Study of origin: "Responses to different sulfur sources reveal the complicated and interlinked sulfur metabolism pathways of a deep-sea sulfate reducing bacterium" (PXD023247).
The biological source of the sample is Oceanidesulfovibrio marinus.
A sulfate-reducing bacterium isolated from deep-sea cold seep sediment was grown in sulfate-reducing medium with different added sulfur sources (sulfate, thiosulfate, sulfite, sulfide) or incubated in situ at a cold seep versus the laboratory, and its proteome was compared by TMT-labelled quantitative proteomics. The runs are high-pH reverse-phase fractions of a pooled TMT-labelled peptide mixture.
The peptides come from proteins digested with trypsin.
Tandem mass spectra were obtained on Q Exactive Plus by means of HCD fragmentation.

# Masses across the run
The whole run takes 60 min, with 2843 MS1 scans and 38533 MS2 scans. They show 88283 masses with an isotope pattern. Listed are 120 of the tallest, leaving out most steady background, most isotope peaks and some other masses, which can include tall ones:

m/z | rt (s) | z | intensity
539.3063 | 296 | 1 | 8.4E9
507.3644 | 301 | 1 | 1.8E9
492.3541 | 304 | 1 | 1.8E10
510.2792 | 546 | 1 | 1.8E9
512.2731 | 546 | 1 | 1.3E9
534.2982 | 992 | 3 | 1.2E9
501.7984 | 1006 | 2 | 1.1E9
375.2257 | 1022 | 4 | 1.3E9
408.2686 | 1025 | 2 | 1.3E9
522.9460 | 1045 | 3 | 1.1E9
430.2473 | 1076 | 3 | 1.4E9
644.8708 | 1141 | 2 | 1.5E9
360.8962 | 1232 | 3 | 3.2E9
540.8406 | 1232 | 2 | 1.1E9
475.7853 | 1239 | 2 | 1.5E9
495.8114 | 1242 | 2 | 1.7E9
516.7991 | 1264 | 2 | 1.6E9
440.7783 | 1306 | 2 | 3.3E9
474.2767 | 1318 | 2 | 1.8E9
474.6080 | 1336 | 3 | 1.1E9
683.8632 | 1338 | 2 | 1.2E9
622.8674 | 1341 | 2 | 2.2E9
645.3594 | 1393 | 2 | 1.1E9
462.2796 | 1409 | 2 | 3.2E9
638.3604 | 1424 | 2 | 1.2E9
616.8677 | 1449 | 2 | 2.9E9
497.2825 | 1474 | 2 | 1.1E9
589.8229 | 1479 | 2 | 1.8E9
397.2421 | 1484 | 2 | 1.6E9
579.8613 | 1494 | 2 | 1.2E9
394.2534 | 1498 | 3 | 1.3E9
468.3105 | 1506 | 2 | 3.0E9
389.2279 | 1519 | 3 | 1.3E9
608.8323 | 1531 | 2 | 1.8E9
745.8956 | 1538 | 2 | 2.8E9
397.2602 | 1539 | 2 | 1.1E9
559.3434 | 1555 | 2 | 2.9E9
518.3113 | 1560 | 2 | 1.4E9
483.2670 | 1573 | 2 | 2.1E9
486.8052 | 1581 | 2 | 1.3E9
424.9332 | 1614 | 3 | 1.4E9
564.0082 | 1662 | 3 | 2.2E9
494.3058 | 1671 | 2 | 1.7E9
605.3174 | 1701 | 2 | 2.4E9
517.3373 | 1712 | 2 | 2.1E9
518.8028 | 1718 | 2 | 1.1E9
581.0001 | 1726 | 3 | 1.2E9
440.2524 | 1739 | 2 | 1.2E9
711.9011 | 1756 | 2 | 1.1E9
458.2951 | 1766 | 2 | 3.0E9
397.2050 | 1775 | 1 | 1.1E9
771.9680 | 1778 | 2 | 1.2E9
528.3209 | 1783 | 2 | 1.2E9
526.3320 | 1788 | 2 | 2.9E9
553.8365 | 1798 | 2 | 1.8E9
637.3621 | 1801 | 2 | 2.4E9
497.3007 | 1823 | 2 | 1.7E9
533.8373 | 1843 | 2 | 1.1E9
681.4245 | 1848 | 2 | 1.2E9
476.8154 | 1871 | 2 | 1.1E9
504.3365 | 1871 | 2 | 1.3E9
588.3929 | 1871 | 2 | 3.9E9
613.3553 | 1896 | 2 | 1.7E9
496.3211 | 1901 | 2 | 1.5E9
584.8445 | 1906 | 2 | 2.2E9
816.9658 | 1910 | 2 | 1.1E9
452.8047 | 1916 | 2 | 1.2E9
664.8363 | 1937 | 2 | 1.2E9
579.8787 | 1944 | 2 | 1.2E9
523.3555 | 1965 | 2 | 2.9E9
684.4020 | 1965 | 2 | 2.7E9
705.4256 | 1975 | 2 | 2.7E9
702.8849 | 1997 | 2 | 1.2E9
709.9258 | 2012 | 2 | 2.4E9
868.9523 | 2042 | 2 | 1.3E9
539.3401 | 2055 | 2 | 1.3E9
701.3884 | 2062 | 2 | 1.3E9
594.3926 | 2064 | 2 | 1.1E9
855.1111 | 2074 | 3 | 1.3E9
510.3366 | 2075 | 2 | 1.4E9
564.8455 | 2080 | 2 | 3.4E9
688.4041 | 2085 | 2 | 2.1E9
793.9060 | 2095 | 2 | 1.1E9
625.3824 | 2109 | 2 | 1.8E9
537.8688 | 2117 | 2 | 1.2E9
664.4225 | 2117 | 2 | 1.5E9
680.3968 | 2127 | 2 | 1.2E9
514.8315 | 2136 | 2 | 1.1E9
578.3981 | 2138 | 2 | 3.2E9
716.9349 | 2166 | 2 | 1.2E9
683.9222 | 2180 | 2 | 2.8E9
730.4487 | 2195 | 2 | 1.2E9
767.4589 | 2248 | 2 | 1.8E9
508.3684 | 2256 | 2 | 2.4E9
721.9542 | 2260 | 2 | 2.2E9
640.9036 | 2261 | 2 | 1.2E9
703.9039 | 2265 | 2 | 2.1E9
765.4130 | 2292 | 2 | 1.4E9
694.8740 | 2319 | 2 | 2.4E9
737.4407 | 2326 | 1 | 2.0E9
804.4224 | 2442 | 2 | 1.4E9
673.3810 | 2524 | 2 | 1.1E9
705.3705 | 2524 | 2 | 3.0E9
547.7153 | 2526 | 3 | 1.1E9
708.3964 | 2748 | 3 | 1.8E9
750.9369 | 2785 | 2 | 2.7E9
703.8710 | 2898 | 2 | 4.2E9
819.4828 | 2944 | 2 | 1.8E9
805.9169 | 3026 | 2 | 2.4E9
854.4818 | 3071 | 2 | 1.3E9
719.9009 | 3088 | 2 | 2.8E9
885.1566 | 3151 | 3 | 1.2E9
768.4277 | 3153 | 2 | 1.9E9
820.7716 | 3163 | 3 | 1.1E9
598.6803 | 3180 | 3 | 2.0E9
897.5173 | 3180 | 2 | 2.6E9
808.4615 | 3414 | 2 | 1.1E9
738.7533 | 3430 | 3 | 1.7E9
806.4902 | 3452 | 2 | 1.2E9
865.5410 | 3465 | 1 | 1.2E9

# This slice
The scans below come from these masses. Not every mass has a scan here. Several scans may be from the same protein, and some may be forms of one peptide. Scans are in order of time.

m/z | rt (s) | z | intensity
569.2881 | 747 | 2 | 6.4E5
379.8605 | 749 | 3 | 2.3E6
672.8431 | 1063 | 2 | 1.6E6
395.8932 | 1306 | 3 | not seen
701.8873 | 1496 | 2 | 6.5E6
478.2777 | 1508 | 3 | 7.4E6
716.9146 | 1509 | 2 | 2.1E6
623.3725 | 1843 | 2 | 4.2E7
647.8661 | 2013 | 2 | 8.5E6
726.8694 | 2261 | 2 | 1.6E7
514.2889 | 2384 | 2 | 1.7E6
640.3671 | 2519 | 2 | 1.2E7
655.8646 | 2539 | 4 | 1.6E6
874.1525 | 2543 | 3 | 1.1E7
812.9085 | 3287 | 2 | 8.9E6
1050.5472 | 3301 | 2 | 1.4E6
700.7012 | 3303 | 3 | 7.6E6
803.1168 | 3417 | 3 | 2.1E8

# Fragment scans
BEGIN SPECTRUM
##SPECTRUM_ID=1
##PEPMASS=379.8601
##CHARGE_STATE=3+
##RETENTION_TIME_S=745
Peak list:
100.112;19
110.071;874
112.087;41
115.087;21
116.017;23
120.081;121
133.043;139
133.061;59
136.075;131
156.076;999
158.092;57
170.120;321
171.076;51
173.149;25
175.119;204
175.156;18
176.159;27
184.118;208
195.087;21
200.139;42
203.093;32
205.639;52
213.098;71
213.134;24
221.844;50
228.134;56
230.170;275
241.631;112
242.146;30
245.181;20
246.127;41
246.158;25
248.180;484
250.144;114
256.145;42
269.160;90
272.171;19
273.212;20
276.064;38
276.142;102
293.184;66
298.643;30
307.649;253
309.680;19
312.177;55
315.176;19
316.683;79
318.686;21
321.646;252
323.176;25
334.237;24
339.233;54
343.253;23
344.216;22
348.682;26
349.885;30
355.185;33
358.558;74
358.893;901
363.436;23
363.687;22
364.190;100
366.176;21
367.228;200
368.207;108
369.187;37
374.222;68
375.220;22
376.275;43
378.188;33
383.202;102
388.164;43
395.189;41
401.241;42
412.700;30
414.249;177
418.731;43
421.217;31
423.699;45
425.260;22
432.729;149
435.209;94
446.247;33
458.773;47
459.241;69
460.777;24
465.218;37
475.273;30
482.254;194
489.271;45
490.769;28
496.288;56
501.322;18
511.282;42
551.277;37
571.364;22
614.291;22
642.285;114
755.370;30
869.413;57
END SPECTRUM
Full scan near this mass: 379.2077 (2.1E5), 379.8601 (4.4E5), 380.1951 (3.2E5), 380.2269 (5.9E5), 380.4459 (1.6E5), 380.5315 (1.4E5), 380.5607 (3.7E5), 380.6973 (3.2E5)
Explained peaks:
110.071	imm H
133.043	imm C(cam)
156.076	y1+
184.118	b1++
230.170	tag ion
241.631	b2++
269.160	y2+
321.646	b3++
339.233	a1+
366.176	y3-NH3+
367.228	b1+
369.187	b4-H2O++
378.188	b4++
383.202	y3+
388.164	int. C[Carbamidomethyl]IN
435.209	b5++
482.254	b2+
496.288	y4+
614.291	a3+
642.285	b3+
755.370	b4+
869.413	b5+
Rank 1: [TMT6plex]-HDC[Carbamidomethyl]INIH
Probability correct: 98%
From: RelA/SpoT domain-containing protein (E8L03_09400, A0ABX6NEV4)

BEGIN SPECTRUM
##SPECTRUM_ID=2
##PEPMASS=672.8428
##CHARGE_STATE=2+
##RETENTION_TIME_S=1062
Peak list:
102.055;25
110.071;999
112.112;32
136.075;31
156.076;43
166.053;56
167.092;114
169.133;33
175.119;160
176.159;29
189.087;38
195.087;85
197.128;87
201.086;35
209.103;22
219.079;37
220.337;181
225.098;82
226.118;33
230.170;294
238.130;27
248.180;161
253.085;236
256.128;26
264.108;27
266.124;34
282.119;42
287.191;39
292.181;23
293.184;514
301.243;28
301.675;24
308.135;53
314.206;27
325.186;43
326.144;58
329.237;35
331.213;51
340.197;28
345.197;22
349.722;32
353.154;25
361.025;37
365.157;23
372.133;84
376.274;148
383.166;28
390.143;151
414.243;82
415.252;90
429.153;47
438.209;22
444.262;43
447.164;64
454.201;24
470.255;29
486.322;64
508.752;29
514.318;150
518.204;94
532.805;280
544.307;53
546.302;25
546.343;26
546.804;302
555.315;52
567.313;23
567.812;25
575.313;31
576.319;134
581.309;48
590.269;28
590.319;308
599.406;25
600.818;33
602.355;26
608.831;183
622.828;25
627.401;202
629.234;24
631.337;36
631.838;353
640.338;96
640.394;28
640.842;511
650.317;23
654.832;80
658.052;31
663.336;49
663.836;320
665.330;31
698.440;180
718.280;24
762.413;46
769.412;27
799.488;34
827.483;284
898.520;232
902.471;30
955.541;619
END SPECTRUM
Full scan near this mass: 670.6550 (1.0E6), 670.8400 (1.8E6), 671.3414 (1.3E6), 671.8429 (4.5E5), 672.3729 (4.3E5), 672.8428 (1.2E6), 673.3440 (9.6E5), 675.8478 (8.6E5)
Explained peaks:
102.055	imm E
110.071	imm H
166.053	y1+
167.092	int. GH-CO
189.087	y2-CH4SO+
195.087	int. GH
201.086	int. AE
225.098	int. HS
230.170	tag ion
253.085	y2+
264.108	int. GHS-H2O
266.124	int. AGH
282.119	int. GHS
287.191	b1+
326.144	y3-CH4SO+
353.154	int. AGHS
372.133	y3-H2O+
383.166	y4-CH4SO+
390.143	y3+
415.252	b2+
429.153	y4-H2O+
447.164	y4+
454.201	y5-CH4SO+
486.322	a3+
514.318	b3+
518.204	y5+
546.804	b9++
581.309	b10-H2O++
590.319	b10++
599.406	a4+
627.401	b4+
629.234	y6-H2O+
640.842	prec-CH4SO++
663.836	prec-H2O++
698.440	b5+
718.280	y7+
799.488	a6+
827.483	b6+
898.520	b7+
955.541	b8+
Rank 1: [TMT6plex]-GQVLAEAGHSM[Oxidation]
Probability correct: 99%
From: DNA-directed RNA polymerase subunit beta (rpoB, A0ABX6NLD5)

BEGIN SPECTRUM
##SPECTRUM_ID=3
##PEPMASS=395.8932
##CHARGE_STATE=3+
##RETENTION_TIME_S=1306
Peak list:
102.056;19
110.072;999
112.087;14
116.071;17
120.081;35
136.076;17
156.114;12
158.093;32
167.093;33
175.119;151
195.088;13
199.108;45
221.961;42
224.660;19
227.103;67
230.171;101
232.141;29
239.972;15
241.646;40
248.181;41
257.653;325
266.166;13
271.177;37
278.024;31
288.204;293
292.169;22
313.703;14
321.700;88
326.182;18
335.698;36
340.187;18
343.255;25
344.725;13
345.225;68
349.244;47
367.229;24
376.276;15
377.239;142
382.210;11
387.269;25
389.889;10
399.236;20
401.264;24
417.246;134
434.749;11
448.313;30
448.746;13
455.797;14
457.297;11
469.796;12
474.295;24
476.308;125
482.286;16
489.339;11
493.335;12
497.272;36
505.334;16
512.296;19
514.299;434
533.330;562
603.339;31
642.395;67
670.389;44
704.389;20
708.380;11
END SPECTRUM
Explained peaks:
102.056	imm E
110.072	imm H
112.087	imm R-NH3
158.093	y1-NH3+
175.119	y1+
230.171	tag ion
232.141	y2+
241.646	y4++
292.169	y5++
343.255	b1+
345.225	y3+
389.889	prec-H2O+++
474.295	b2+
482.286	y4+
497.272	b7-H2O++
603.339	b3+
704.389	b4+
Rank 1: [TMT6plex]-IMETHLGR
Probability correct: 90%
From: DNA-directed RNA polymerase subunit beta (rpoB, A0ABX6NLD5)

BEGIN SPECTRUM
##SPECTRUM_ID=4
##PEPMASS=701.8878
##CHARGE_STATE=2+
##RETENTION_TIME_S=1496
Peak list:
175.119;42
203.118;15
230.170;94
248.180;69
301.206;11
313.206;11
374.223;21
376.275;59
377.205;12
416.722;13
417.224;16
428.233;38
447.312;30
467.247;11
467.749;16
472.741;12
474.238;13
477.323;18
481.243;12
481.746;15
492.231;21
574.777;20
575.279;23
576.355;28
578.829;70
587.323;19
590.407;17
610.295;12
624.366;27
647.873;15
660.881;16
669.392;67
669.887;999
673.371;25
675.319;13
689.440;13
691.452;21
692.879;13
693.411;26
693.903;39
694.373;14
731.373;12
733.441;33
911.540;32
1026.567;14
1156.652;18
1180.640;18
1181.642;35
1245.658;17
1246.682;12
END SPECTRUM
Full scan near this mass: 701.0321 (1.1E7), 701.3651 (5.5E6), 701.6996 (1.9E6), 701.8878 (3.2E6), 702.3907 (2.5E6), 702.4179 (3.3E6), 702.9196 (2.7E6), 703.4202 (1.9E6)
Explained peaks:
230.170	tag ion
376.275	y1+
377.205	b1+
428.233	b2-CH4SO+
477.323	y2+
492.231	b2+
590.407	y3+
669.887	prec-CH4SO++
691.452	y4+
692.879	prec-H2O++
911.540	y6+
1026.567	y7+
Rank 1: [TMT6plex]-M[Oxidation]DGYTLTK[TMT6plex]
Probability correct: 90%
From: Chemotaxis protein CheV (DQK91_09895, A0A6P1ZGT1)

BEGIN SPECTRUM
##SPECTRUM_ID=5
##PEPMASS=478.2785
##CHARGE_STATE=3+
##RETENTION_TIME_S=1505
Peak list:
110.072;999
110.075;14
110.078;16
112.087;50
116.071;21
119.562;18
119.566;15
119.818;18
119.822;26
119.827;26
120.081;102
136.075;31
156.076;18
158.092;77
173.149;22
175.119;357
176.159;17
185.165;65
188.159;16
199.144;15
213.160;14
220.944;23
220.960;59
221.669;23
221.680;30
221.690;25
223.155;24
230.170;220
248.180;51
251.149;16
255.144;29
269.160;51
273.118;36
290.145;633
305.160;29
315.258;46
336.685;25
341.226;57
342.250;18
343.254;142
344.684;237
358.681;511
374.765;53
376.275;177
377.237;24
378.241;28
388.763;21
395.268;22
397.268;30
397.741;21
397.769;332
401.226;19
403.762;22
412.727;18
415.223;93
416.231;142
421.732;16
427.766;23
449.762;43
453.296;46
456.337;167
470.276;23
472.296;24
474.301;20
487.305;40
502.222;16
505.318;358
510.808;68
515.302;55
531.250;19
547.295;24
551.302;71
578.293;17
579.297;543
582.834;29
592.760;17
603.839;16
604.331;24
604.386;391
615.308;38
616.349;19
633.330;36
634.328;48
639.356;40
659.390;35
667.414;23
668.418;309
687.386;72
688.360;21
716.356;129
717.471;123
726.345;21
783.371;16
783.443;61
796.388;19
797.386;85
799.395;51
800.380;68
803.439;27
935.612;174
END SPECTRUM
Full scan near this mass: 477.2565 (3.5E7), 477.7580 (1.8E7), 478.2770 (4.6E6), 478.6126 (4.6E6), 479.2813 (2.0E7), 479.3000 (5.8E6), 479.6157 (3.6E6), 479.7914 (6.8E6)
Explained peaks:
110.072	imm H
136.075	imm Y
185.165	int. LV-CO
213.160	int. LV
223.155	int. HL-CO
230.170	tag ion
251.149	int. HL
358.681	b4++
376.275	y1+
415.223	b5++
416.231	b2+
427.766	y5++
487.305	y2-H2O+
505.318	y2+
551.302	a3+
579.297	b3+
604.386	y3+
688.360	a4+
716.356	b4+
717.471	y4+
Rank 1: [TMT6plex]-DAYHLVEK[TMT6plex]
Probability correct: 99%
From: RelA/SpoT domain-containing protein (E8L03_09400, A0ABX6NEV4)

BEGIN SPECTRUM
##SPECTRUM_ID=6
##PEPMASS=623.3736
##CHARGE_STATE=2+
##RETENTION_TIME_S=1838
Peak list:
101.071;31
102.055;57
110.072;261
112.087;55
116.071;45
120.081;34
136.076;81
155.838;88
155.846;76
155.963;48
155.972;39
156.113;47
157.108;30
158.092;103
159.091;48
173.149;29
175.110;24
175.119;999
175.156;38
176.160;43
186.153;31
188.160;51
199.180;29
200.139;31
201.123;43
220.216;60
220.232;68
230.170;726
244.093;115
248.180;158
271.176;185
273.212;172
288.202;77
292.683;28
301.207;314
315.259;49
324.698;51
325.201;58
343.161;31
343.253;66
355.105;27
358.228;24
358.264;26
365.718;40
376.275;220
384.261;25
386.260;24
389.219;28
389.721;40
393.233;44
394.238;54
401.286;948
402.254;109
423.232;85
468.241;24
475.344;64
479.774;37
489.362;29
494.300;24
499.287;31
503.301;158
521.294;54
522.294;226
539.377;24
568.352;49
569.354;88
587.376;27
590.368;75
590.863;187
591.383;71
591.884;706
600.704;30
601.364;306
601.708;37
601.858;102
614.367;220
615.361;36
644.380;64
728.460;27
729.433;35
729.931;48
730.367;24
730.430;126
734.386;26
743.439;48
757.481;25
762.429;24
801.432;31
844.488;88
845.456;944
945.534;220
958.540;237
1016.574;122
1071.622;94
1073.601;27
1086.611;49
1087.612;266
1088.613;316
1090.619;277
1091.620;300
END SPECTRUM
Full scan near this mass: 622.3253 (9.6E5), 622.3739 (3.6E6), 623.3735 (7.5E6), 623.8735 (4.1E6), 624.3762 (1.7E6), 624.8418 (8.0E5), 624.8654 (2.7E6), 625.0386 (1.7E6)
Explained peaks:
101.071	imm Q
112.087	imm R-NH3
157.108	y1-H2O+
158.092	y1-NH3+
175.119	y1+
201.123	int. TV
230.170	tag ion
244.093	int. QD
271.176	y2-NH3+
273.212	a1+
288.202	y2+
301.207	b1+
343.161	int. VQD
384.261	y3-NH3+
401.286	y3+
402.254	b2+
499.287	y4-NH3+
503.301	b3+
614.367	prec-H2O++
730.430	b5+
743.439	y6+
844.488	y7+
845.456	b6+
945.534	y8+
958.540	b7+
1071.622	b8+
Rank 1: [TMT6plex]-ATTVQDIIR
Probability correct: 99%
From: Uncharacterized protein (DQK91_09215, A0A6P1ZGH5)

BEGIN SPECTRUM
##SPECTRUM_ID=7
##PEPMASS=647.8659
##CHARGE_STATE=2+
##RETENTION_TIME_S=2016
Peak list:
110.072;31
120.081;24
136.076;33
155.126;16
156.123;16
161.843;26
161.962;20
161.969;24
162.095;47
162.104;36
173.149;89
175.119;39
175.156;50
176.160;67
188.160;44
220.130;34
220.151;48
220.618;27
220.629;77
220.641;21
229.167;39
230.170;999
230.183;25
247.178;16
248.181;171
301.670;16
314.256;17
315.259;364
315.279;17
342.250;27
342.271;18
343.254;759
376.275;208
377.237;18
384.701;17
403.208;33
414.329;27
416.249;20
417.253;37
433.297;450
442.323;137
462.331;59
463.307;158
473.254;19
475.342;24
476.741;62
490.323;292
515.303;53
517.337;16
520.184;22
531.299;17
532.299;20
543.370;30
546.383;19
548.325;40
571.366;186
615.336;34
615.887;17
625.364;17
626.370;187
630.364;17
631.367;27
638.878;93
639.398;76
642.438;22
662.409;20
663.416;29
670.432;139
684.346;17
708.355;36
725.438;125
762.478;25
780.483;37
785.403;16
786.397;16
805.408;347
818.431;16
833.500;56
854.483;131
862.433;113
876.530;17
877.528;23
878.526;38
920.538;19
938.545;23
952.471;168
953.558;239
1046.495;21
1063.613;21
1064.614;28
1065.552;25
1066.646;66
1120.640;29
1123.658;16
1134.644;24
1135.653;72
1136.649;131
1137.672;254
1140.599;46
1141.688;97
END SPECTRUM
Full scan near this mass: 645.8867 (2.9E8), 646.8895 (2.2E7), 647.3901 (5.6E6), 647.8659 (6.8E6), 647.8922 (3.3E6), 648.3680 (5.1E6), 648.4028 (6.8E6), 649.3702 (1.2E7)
Explained peaks:
120.081	imm F
230.170	tag ion
315.259	a1+
343.254	b1+
376.275	y1+
403.208	y5++
433.297	y2+
462.331	a2+
476.741	y6++
490.323	b2+
520.184	int. FPC[Carbamidomethyl]N[Deamidated]
531.299	y3-NH3+
548.325	y3+
708.355	y4+
805.408	y5+
862.433	b5+
952.471	y6+
Rank 1: [TMT6plex]-IFPC[Carbamidomethyl]N[Deamidated]GK[TMT6plex]
Probability correct: 99%
From: Uncharacterized protein (DQK91_09215, A0A6P1ZGH5)

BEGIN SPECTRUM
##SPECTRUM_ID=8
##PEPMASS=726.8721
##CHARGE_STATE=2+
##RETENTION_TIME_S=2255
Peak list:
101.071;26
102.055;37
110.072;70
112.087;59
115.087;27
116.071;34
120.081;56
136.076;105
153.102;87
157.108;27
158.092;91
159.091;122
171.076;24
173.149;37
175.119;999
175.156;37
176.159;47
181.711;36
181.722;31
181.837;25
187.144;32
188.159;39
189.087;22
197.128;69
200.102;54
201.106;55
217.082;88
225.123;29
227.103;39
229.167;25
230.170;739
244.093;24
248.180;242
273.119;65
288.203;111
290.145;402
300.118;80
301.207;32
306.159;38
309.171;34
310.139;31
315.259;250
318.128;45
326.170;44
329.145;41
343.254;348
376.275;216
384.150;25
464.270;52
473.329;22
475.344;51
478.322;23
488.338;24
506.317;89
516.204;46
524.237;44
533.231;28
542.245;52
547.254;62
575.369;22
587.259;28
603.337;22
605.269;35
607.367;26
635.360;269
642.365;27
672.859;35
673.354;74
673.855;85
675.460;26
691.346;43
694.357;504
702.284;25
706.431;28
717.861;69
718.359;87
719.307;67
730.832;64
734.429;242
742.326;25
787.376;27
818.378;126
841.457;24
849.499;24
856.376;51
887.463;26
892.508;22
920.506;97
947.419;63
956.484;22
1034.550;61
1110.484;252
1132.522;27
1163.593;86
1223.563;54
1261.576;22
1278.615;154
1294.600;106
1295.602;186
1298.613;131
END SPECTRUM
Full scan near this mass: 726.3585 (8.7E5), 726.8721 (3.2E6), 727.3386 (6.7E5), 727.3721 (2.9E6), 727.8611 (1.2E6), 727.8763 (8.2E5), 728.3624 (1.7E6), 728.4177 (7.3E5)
Explained peaks:
102.055	imm E
112.087	imm R-NH3
136.076	imm Y
157.108	y1-H2O+
158.092	y1-NH3+
159.091	imm W
175.119	y1+
230.170	tag ion
244.093	int. NE
273.119	y2-NH3+
290.145	y2+
315.259	a1+
343.254	b1+
478.322	a2+
506.317	b2+
516.204	y4-NH3+
533.231	y4+
607.367	a3+
635.360	b3+
702.284	y5-NH3+
706.431	a4+
717.861	prec-H2O++
718.359	prec-NH3++
719.307	y5+
734.429	b4+
818.378	y6+
892.508	a5+
920.506	b5+
947.419	y7+
1034.550	b6+
1110.484	y8+
1163.593	b7+
1278.615	b8+
Rank 1: [TMT6plex]-IYEVWNEDR
Probability correct: 99%
From: Acyl-CoA thioesterase (DQK91_00450, A0A6P1ZM70)

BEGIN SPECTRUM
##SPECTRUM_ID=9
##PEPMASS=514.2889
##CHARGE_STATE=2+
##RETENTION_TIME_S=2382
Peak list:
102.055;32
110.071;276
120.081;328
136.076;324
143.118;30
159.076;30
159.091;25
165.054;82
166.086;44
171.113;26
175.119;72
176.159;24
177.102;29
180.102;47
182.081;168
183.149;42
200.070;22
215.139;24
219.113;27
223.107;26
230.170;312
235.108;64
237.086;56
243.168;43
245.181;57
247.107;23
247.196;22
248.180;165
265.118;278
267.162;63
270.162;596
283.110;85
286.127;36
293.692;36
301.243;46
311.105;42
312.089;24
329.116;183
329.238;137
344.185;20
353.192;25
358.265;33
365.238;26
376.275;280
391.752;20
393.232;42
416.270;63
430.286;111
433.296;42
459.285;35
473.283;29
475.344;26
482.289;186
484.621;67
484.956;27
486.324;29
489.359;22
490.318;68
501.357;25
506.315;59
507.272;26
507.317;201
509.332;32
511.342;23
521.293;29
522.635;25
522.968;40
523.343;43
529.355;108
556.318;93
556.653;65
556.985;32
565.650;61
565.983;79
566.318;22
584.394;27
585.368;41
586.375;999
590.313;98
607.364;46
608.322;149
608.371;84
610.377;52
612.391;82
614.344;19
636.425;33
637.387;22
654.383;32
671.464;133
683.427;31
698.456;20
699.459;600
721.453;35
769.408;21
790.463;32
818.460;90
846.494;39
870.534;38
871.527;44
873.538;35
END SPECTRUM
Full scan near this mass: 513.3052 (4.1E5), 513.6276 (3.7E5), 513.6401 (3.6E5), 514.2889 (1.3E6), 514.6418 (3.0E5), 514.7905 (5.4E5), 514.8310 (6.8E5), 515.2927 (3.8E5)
Explained peaks:
136.076	imm Y
182.081	y1+
230.170	tag ion
265.118	y2-CH4SO+
301.243	a1+
311.105	y2-H2O+
329.116	y2+
329.238	b1+
430.286	b2+
482.289	prec-CH4SO++
501.357	a3+
511.342	b3-H2O+
529.355	b3+
586.375	b4+
671.464	a5+
699.459	b5+
846.494	b6+
Rank 1: [TMT6plex]-VTVGIM[Oxidation]Y
Probability correct: 99%
From: DNA-directed RNA polymerase subunit beta (rpoB, A0ABX6NLD5)

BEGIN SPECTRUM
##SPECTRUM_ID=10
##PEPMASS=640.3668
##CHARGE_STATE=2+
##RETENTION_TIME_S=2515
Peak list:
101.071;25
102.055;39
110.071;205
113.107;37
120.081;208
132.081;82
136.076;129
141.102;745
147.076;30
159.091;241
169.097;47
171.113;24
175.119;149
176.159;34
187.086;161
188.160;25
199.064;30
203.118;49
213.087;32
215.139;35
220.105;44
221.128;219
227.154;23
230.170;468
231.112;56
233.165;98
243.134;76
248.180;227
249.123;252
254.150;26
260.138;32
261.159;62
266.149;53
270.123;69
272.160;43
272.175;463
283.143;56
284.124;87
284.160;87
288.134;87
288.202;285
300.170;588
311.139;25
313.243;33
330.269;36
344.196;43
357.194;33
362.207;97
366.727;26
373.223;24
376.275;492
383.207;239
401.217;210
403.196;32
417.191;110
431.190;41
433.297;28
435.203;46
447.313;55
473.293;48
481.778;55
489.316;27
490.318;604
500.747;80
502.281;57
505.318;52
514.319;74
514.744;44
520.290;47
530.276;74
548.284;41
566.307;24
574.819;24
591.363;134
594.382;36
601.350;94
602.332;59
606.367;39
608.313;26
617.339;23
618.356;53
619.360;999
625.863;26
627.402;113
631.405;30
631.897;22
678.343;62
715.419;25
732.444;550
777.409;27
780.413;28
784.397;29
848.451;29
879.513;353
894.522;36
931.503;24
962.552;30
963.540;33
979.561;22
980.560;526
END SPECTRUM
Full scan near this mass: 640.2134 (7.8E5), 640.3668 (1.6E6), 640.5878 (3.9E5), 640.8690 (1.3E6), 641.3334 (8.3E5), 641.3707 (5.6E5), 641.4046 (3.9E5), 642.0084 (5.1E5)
Explained peaks:
102.055	imm E
120.081	imm F
159.091	imm W
215.139	int. IE-CO
221.128	int. TF-CO
230.170	tag ion
231.112	int. TF-H2O
233.165	int. FI-CO
243.134	int. IE
249.123	int. TF
260.138	int. WT-CO
261.159	int. FI
270.123	int. WT-H2O
272.175	a2+
288.134	int. WT
300.170	b2+
344.196	int. TFI-H2O
362.207	int. TFI
366.727	y4++
373.223	a3+
376.275	y1+
383.207	b3-H2O+
401.217	b3+
417.191	int. WTF-H2O
435.203	int. WTF
473.293	y2-NH3+
481.778	y6-H2O++
490.318	y2+
520.290	a4+
530.276	b4-H2O+
548.284	b4+
574.819	y7-H2O++
601.350	y3-H2O+
602.332	y3-NH3+
619.360	y3+
715.419	y4-NH3+
732.444	y4+
879.513	y5+
962.552	y6-H2O+
963.540	y6-NH3+
980.560	y6+
Rank 1: IWTFIENK[TMT6plex]
Probability correct: 99%
From: DNA-directed RNA polymerase subunit beta (rpoB, A0ABX6NLD5)

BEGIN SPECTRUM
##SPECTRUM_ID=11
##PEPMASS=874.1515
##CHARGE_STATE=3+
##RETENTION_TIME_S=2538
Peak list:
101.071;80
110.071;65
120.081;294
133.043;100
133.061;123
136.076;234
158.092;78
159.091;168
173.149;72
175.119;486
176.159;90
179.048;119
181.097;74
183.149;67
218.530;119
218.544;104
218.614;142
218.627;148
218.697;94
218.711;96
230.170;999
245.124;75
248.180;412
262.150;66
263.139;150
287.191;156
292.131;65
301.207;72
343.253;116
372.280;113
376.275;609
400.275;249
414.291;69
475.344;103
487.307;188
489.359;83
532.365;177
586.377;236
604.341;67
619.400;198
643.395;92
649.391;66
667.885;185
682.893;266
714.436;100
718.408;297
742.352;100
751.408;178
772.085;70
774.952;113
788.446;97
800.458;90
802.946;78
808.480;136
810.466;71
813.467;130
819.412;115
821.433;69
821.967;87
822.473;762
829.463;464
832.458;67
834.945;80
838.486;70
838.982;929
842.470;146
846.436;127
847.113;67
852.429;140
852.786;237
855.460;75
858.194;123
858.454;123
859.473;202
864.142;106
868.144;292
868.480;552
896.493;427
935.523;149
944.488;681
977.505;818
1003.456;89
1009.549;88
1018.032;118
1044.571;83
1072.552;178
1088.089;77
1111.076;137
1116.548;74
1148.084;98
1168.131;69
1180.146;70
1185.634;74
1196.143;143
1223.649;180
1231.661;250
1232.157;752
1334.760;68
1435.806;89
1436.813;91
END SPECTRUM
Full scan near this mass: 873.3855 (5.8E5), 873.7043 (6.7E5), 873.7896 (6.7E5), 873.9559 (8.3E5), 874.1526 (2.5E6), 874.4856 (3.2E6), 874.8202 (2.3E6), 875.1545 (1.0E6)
Explained peaks:
101.071	imm Q
120.081	imm F
158.092	y1-NH3+
175.119	y1+
230.170	tag ion
245.124	y2-NH3+
262.150	y2+
287.191	b1+
372.280	a2+
400.275	b2+
487.307	b3+
586.377	b4+
604.341	y6+
643.395	b5+
667.885	y10++
714.436	b6+
718.408	y11++
751.408	y7+
774.952	y12++
813.467	b12-H2O++
822.473	b12++
829.463	b7+
838.982	y13++
868.144	prec-H2O+++
868.480	prec-NH3+++
896.493	y14++
935.523	b14++
944.488	b8+
977.505	y9+
1018.032	y17++
1044.571	b16++
1072.552	b9+
1088.089	b17++
1111.076	y19++
1180.146	b19++
1185.634	b10+
1334.760	y10+
1435.806	y11+
1436.813	y11+ iso1
Rank 1: [TMT6plex]-GLSVGADDQITK[TMT6plex]PEFASLASR
Probability correct: 99%
From: Chemotaxis protein CheV (DQK91_09895, A0A6P1ZGT1)

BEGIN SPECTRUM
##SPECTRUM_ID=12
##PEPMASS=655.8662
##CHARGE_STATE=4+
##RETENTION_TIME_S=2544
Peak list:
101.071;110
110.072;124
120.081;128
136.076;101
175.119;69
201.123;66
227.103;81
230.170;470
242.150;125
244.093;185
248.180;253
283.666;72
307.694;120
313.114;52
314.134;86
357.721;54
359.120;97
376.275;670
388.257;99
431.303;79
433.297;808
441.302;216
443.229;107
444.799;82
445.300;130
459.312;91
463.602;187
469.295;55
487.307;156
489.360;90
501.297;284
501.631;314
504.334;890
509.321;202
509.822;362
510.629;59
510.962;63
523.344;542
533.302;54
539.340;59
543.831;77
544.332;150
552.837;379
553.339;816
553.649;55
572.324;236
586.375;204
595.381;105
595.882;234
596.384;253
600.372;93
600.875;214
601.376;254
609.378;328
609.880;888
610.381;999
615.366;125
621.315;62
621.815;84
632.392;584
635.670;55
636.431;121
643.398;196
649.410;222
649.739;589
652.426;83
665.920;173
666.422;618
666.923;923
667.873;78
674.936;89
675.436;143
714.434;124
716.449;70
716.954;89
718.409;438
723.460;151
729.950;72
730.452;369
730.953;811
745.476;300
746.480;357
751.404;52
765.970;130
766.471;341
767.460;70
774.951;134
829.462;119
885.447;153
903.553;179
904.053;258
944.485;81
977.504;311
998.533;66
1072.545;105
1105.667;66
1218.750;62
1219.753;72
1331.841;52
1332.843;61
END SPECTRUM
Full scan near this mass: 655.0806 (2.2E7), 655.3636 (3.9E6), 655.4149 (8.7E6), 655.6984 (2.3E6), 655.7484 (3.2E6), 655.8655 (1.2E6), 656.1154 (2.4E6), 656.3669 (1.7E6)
The same neutral mass as scan 11, in a different charge state and at about the same time. Recurring here: scan 11's b7+, b8+, b9+, y1+, y7+, y9+, y11++ and y12++.
Explained peaks:
101.071	imm Q
120.081	imm F
175.119	y1+
230.170	tag ion
459.312	a3+
469.295	b3-H2O+
487.307	b3+
533.302	y5+
586.375	b4+
643.398	b5+
714.434	b6+
718.409	y11++
751.404	y7+
774.951	y12++
829.462	b7+
944.485	b8+
977.504	y9+
1072.545	b9+
Rank 1: [TMT6plex]-GLSVGADDQITK[TMT6plex]PEFASLASR
Probability correct: 90%
From: Chemotaxis protein CheV (DQK91_09895, A0A6P1ZGT1)

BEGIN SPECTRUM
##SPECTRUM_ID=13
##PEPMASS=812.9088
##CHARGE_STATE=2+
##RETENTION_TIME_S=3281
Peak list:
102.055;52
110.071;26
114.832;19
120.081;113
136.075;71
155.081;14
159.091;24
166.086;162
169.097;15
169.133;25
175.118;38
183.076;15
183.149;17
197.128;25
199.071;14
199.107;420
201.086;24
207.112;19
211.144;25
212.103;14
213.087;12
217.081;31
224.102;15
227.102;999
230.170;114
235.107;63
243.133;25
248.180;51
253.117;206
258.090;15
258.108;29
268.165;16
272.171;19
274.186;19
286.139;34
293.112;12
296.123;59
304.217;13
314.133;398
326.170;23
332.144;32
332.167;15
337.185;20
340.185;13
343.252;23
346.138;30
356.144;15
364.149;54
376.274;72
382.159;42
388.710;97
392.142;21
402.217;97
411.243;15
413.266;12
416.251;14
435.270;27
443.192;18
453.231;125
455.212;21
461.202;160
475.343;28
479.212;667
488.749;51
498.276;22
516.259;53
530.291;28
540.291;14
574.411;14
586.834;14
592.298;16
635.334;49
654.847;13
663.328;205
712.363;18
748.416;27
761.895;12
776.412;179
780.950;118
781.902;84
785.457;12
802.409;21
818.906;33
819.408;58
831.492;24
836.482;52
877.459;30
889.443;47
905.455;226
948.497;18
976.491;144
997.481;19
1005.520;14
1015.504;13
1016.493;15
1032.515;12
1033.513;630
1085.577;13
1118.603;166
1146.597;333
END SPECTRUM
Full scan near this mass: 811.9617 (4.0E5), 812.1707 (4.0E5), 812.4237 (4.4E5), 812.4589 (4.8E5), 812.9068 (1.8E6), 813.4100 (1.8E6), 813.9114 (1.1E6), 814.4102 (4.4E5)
Explained peaks:
102.055	imm E
120.081	imm F
166.086	y1+
183.076	int. EA-H2O
183.149	int. LP-CO
199.071	int. ES-H2O
199.107	int. PE-CO
201.086	int. EA
211.144	int. LP
217.081	int. ES
227.102	int. PE
230.170	tag ion
235.107	y2-H2O+
243.133	int. LE
253.117	y2+
258.108	int. EAG
268.165	int. GLP
296.123	int. PES-H2O
314.133	int. PES
340.185	int. LPE
364.149	y3-H2O+
382.159	y3+
402.217	b2+
461.202	y4-H2O+
479.212	y4+
516.259	b3+
592.298	y5+
635.334	a4+
663.328	b4+
748.416	a5+
776.412	b5+
877.459	a6+
905.455	b6+
948.497	a7+
976.491	b7+
1005.520	a8+
1015.504	b8-H2O+
1016.493	b8-NH3+
1033.513	b8+
1118.603	a9+
1146.597	b9+
Rank 1: [TMT6plex]-GDNFLEAGLPESF
Probability correct: 99%
From: DNA-directed RNA polymerase subunit beta (rpoB, A0ABX6NLD5)

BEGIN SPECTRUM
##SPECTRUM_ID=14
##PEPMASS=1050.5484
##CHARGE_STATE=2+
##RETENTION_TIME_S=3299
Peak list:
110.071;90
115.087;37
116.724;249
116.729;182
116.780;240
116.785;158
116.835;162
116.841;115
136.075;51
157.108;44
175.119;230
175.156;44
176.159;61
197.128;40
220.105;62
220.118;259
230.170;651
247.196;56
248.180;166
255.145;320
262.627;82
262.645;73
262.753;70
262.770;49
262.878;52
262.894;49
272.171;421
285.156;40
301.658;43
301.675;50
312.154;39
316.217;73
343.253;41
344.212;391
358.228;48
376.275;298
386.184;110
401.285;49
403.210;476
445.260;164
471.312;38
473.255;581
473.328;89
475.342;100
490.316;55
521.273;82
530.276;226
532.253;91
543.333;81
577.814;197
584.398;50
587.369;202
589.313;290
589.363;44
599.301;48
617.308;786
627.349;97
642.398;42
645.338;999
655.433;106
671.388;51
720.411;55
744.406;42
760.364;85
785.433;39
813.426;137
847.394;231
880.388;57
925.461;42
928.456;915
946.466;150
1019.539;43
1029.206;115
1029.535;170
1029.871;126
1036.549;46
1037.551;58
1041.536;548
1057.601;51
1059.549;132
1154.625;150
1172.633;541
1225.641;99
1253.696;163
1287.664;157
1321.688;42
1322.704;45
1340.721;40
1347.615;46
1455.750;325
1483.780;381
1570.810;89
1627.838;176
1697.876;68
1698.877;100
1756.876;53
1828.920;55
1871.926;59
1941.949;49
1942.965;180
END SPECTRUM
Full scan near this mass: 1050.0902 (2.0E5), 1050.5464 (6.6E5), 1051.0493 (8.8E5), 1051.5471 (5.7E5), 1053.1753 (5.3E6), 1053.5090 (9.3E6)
Explained peaks:
157.108	y1-H2O+
175.119	y1+
197.128	int. PV
230.170	tag ion
255.145	y2-NH3+
272.171	y2+
312.154	int. PVD
316.217	a1+
344.212	b1+
386.184	y3-NH3+
403.210	y3+
445.260	a2+
473.255	b2+
521.273	y9-H2O++
530.276	b3+
532.253	y4+
577.814	y10-H2O++
589.313	a4+
599.301	b4-H2O+
617.308	b4+
645.338	y5+
760.364	y6+
785.433	a6+
813.426	b6+
847.394	y7+
928.456	b7+
946.466	y8+
1041.536	b8+
1059.549	y9+
1154.625	b9+
1172.633	y10+
1253.696	b10+
1287.664	y11+
1322.704	b11-H2O+
1340.721	b11+
1455.750	b12+
1483.780	y13+
1570.810	y14+
1627.838	y15+
1697.876	b14+
1698.877	b14+ iso1
1756.876	y16+
1828.920	b15+
Rank 1: [TMT6plex]-NEGSPVDILVSDIEMPR
Probability correct: 99%
From: Chemotaxis protein CheV (DQK91_09895, A0A6P1ZGT1)

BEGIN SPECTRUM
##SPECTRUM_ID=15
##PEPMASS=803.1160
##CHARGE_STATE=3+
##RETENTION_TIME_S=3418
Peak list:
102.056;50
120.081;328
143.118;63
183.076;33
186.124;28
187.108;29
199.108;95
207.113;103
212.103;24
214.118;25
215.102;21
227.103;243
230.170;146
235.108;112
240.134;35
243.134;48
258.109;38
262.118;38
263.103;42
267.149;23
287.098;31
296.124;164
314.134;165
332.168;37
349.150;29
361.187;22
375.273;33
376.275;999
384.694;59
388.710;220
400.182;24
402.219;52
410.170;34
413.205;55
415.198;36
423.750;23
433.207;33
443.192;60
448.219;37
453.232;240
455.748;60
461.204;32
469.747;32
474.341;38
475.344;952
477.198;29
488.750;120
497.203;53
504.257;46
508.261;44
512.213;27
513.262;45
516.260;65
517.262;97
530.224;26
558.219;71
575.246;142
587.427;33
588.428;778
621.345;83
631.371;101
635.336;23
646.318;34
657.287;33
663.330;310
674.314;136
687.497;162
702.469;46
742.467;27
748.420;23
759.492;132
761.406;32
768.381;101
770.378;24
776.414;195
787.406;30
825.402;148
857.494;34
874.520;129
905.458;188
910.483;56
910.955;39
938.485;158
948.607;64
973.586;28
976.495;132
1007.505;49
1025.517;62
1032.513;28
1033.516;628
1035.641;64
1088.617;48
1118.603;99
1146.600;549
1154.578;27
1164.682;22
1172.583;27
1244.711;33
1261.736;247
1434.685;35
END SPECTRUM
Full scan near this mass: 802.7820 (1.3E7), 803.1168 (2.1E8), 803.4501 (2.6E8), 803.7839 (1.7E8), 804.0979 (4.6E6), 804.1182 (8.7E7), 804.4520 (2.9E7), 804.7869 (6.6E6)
Compared with scan 13, this peptide measures about 782.52 Da heavier. Shared peaks include scan 13's b2+, b3+, b4+, b5+, b6+, b7+, b8+ and b9+. Moved by the same mass: that scan's y1+ to 948.607 (y6+ here), y2+ to 1035.641 (y7+ here), y3+ to 1164.682 (y8+ here), y4+ to 1261.736 (y9+ here).
Explained peaks:
102.056	imm E
120.081	imm F
186.124	int. NV-CO
199.108	int. PE-CO
207.113	int. SF-CO
214.118	int. NV
227.103	int. PE
230.170	tag ion
235.108	int. SF
243.134	int. LE
258.109	int. EAG
262.118	int. NF
296.124	int. PES-H2O
314.134	int. PES
349.150	int. SFN
361.187	int. FNV
376.275	y1+
402.219	b2+
448.219	int. SFNV
461.204	int. PESF
475.344	y2+
516.260	b3+
575.246	int. PESFN
588.428	y3+
631.371	y9++
635.336	a4+
663.330	b4+
674.314	int. PESFNV
687.497	y4+
748.420	a5+
776.414	b5+
905.458	b6+
948.607	y6+
976.495	b7+
1033.516	b8+
1035.641	y7+
1118.603	a9+
1146.600	b9+
1164.682	y8+
1244.711	y9-NH3+
1261.736	y9+
Rank 1: [TMT6plex]-GDNFLEAGLPESFNVLVK[TMT6plex]
Probability correct: 99%
From: DNA-directed RNA polymerase subunit beta (rpoB, A0ABX6NLD5)
Probably co-isolated: [TMT6plex]-DYLM[Oxidation]GISFFDVDGNLVK[TMT6plex] [z=3] - b2+ 508.261, b3+ 621.345, y4+ 702.469, y5+ 759.492, b4+ 768.381, b5+ 825.402, y6+ 874.520, b6+ 938.485, y7+ 973.586, b7+ 1025.517, y8+ 1088.617, b8+ 1172.583, b10+ 1434.685

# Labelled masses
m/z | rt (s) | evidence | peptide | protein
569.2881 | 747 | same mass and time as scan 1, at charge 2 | [TMT6plex]-HDC[Carbamidomethyl]INIH | RelA/SpoT domain-containing protein (A0ABX6NEV4)
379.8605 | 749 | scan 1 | [TMT6plex]-HDC[Carbamidomethyl]INIH | RelA/SpoT domain-containing protein (A0ABX6NEV4)
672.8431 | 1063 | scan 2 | [TMT6plex]-GQVLAEAGHSM[Oxidation] | rpoB
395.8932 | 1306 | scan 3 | [TMT6plex]-IMETHLGR | rpoB
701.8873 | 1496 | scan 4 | [TMT6plex]-M[Oxidation]DGYTLTK[TMT6plex] | Chemotaxis protein CheV (A0A6P1ZGT1)
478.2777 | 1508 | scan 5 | [TMT6plex]-DAYHLVEK[TMT6plex] | RelA/SpoT domain-containing protein (A0ABX6NEV4)
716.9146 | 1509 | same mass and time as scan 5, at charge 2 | [TMT6plex]-DAYHLVEK[TMT6plex] | RelA/SpoT domain-containing protein (A0ABX6NEV4)
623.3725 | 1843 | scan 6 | [TMT6plex]-ATTVQDIIR | Uncharacterized protein (A0A6P1ZGH5)
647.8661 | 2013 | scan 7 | [TMT6plex]-IFPC[Carbamidomethyl]N[Deamidated]GK[TMT6plex] | Uncharacterized protein (A0A6P1ZGH5)
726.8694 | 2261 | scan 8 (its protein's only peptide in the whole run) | [TMT6plex]-IYEVWNEDR | Acyl-CoA thioesterase (A0A6P1ZM70) (rests on one peptide)
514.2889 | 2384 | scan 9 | [TMT6plex]-VTVGIM[Oxidation]Y | rpoB
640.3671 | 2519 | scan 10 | IWTFIENK[TMT6plex] | rpoB
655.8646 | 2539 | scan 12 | [TMT6plex]-GLSVGADDQITK[TMT6plex]PEFASLASR | Chemotaxis protein CheV (A0A6P1ZGT1)
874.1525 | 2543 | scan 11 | [TMT6plex]-GLSVGADDQITK[TMT6plex]PEFASLASR | Chemotaxis protein CheV (A0A6P1ZGT1)
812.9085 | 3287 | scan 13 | [TMT6plex]-GDNFLEAGLPESF | rpoB
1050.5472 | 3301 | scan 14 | [TMT6plex]-NEGSPVDILVSDIEMPR | Chemotaxis protein CheV (A0A6P1ZGT1)
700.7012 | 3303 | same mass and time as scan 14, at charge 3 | [TMT6plex]-NEGSPVDILVSDIEMPR | Chemotaxis protein CheV (A0A6P1ZGT1)
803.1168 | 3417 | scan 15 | [TMT6plex]-GDNFLEAGLPESFNVLVK[TMT6plex] | rpoB

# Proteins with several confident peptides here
- Scans 1 and 5: 2 peptides of RelA/SpoT domain-containing protein (E8L03_09400, A0ABX6NEV4). These scans cover residues 74-81 and 117-123 of its 425 residues.
- Scans 2, 3, 9, 10, 13 and 15: 6 peptides of DNA-directed RNA polymerase subunit beta (rpoB, A0ABX6NLD5). These scans cover residues 975-982, 994-1004, 1131-1138, 1241-1247 and 1327-1344 of its 1367 residues.
- Scans 4, 11, 12 and 14: 3 peptides of Chemotaxis protein CheV (DQK91_09895, A0A6P1ZGT1). These scans cover residues 226-250 and 277-297 of its 315 residues.
- Scans 6 and 7: 2 peptides of Uncharacterized protein (DQK91_09215, A0A6P1ZGH5). These scans cover residues 113-119 and 250-258 of its 353 residues.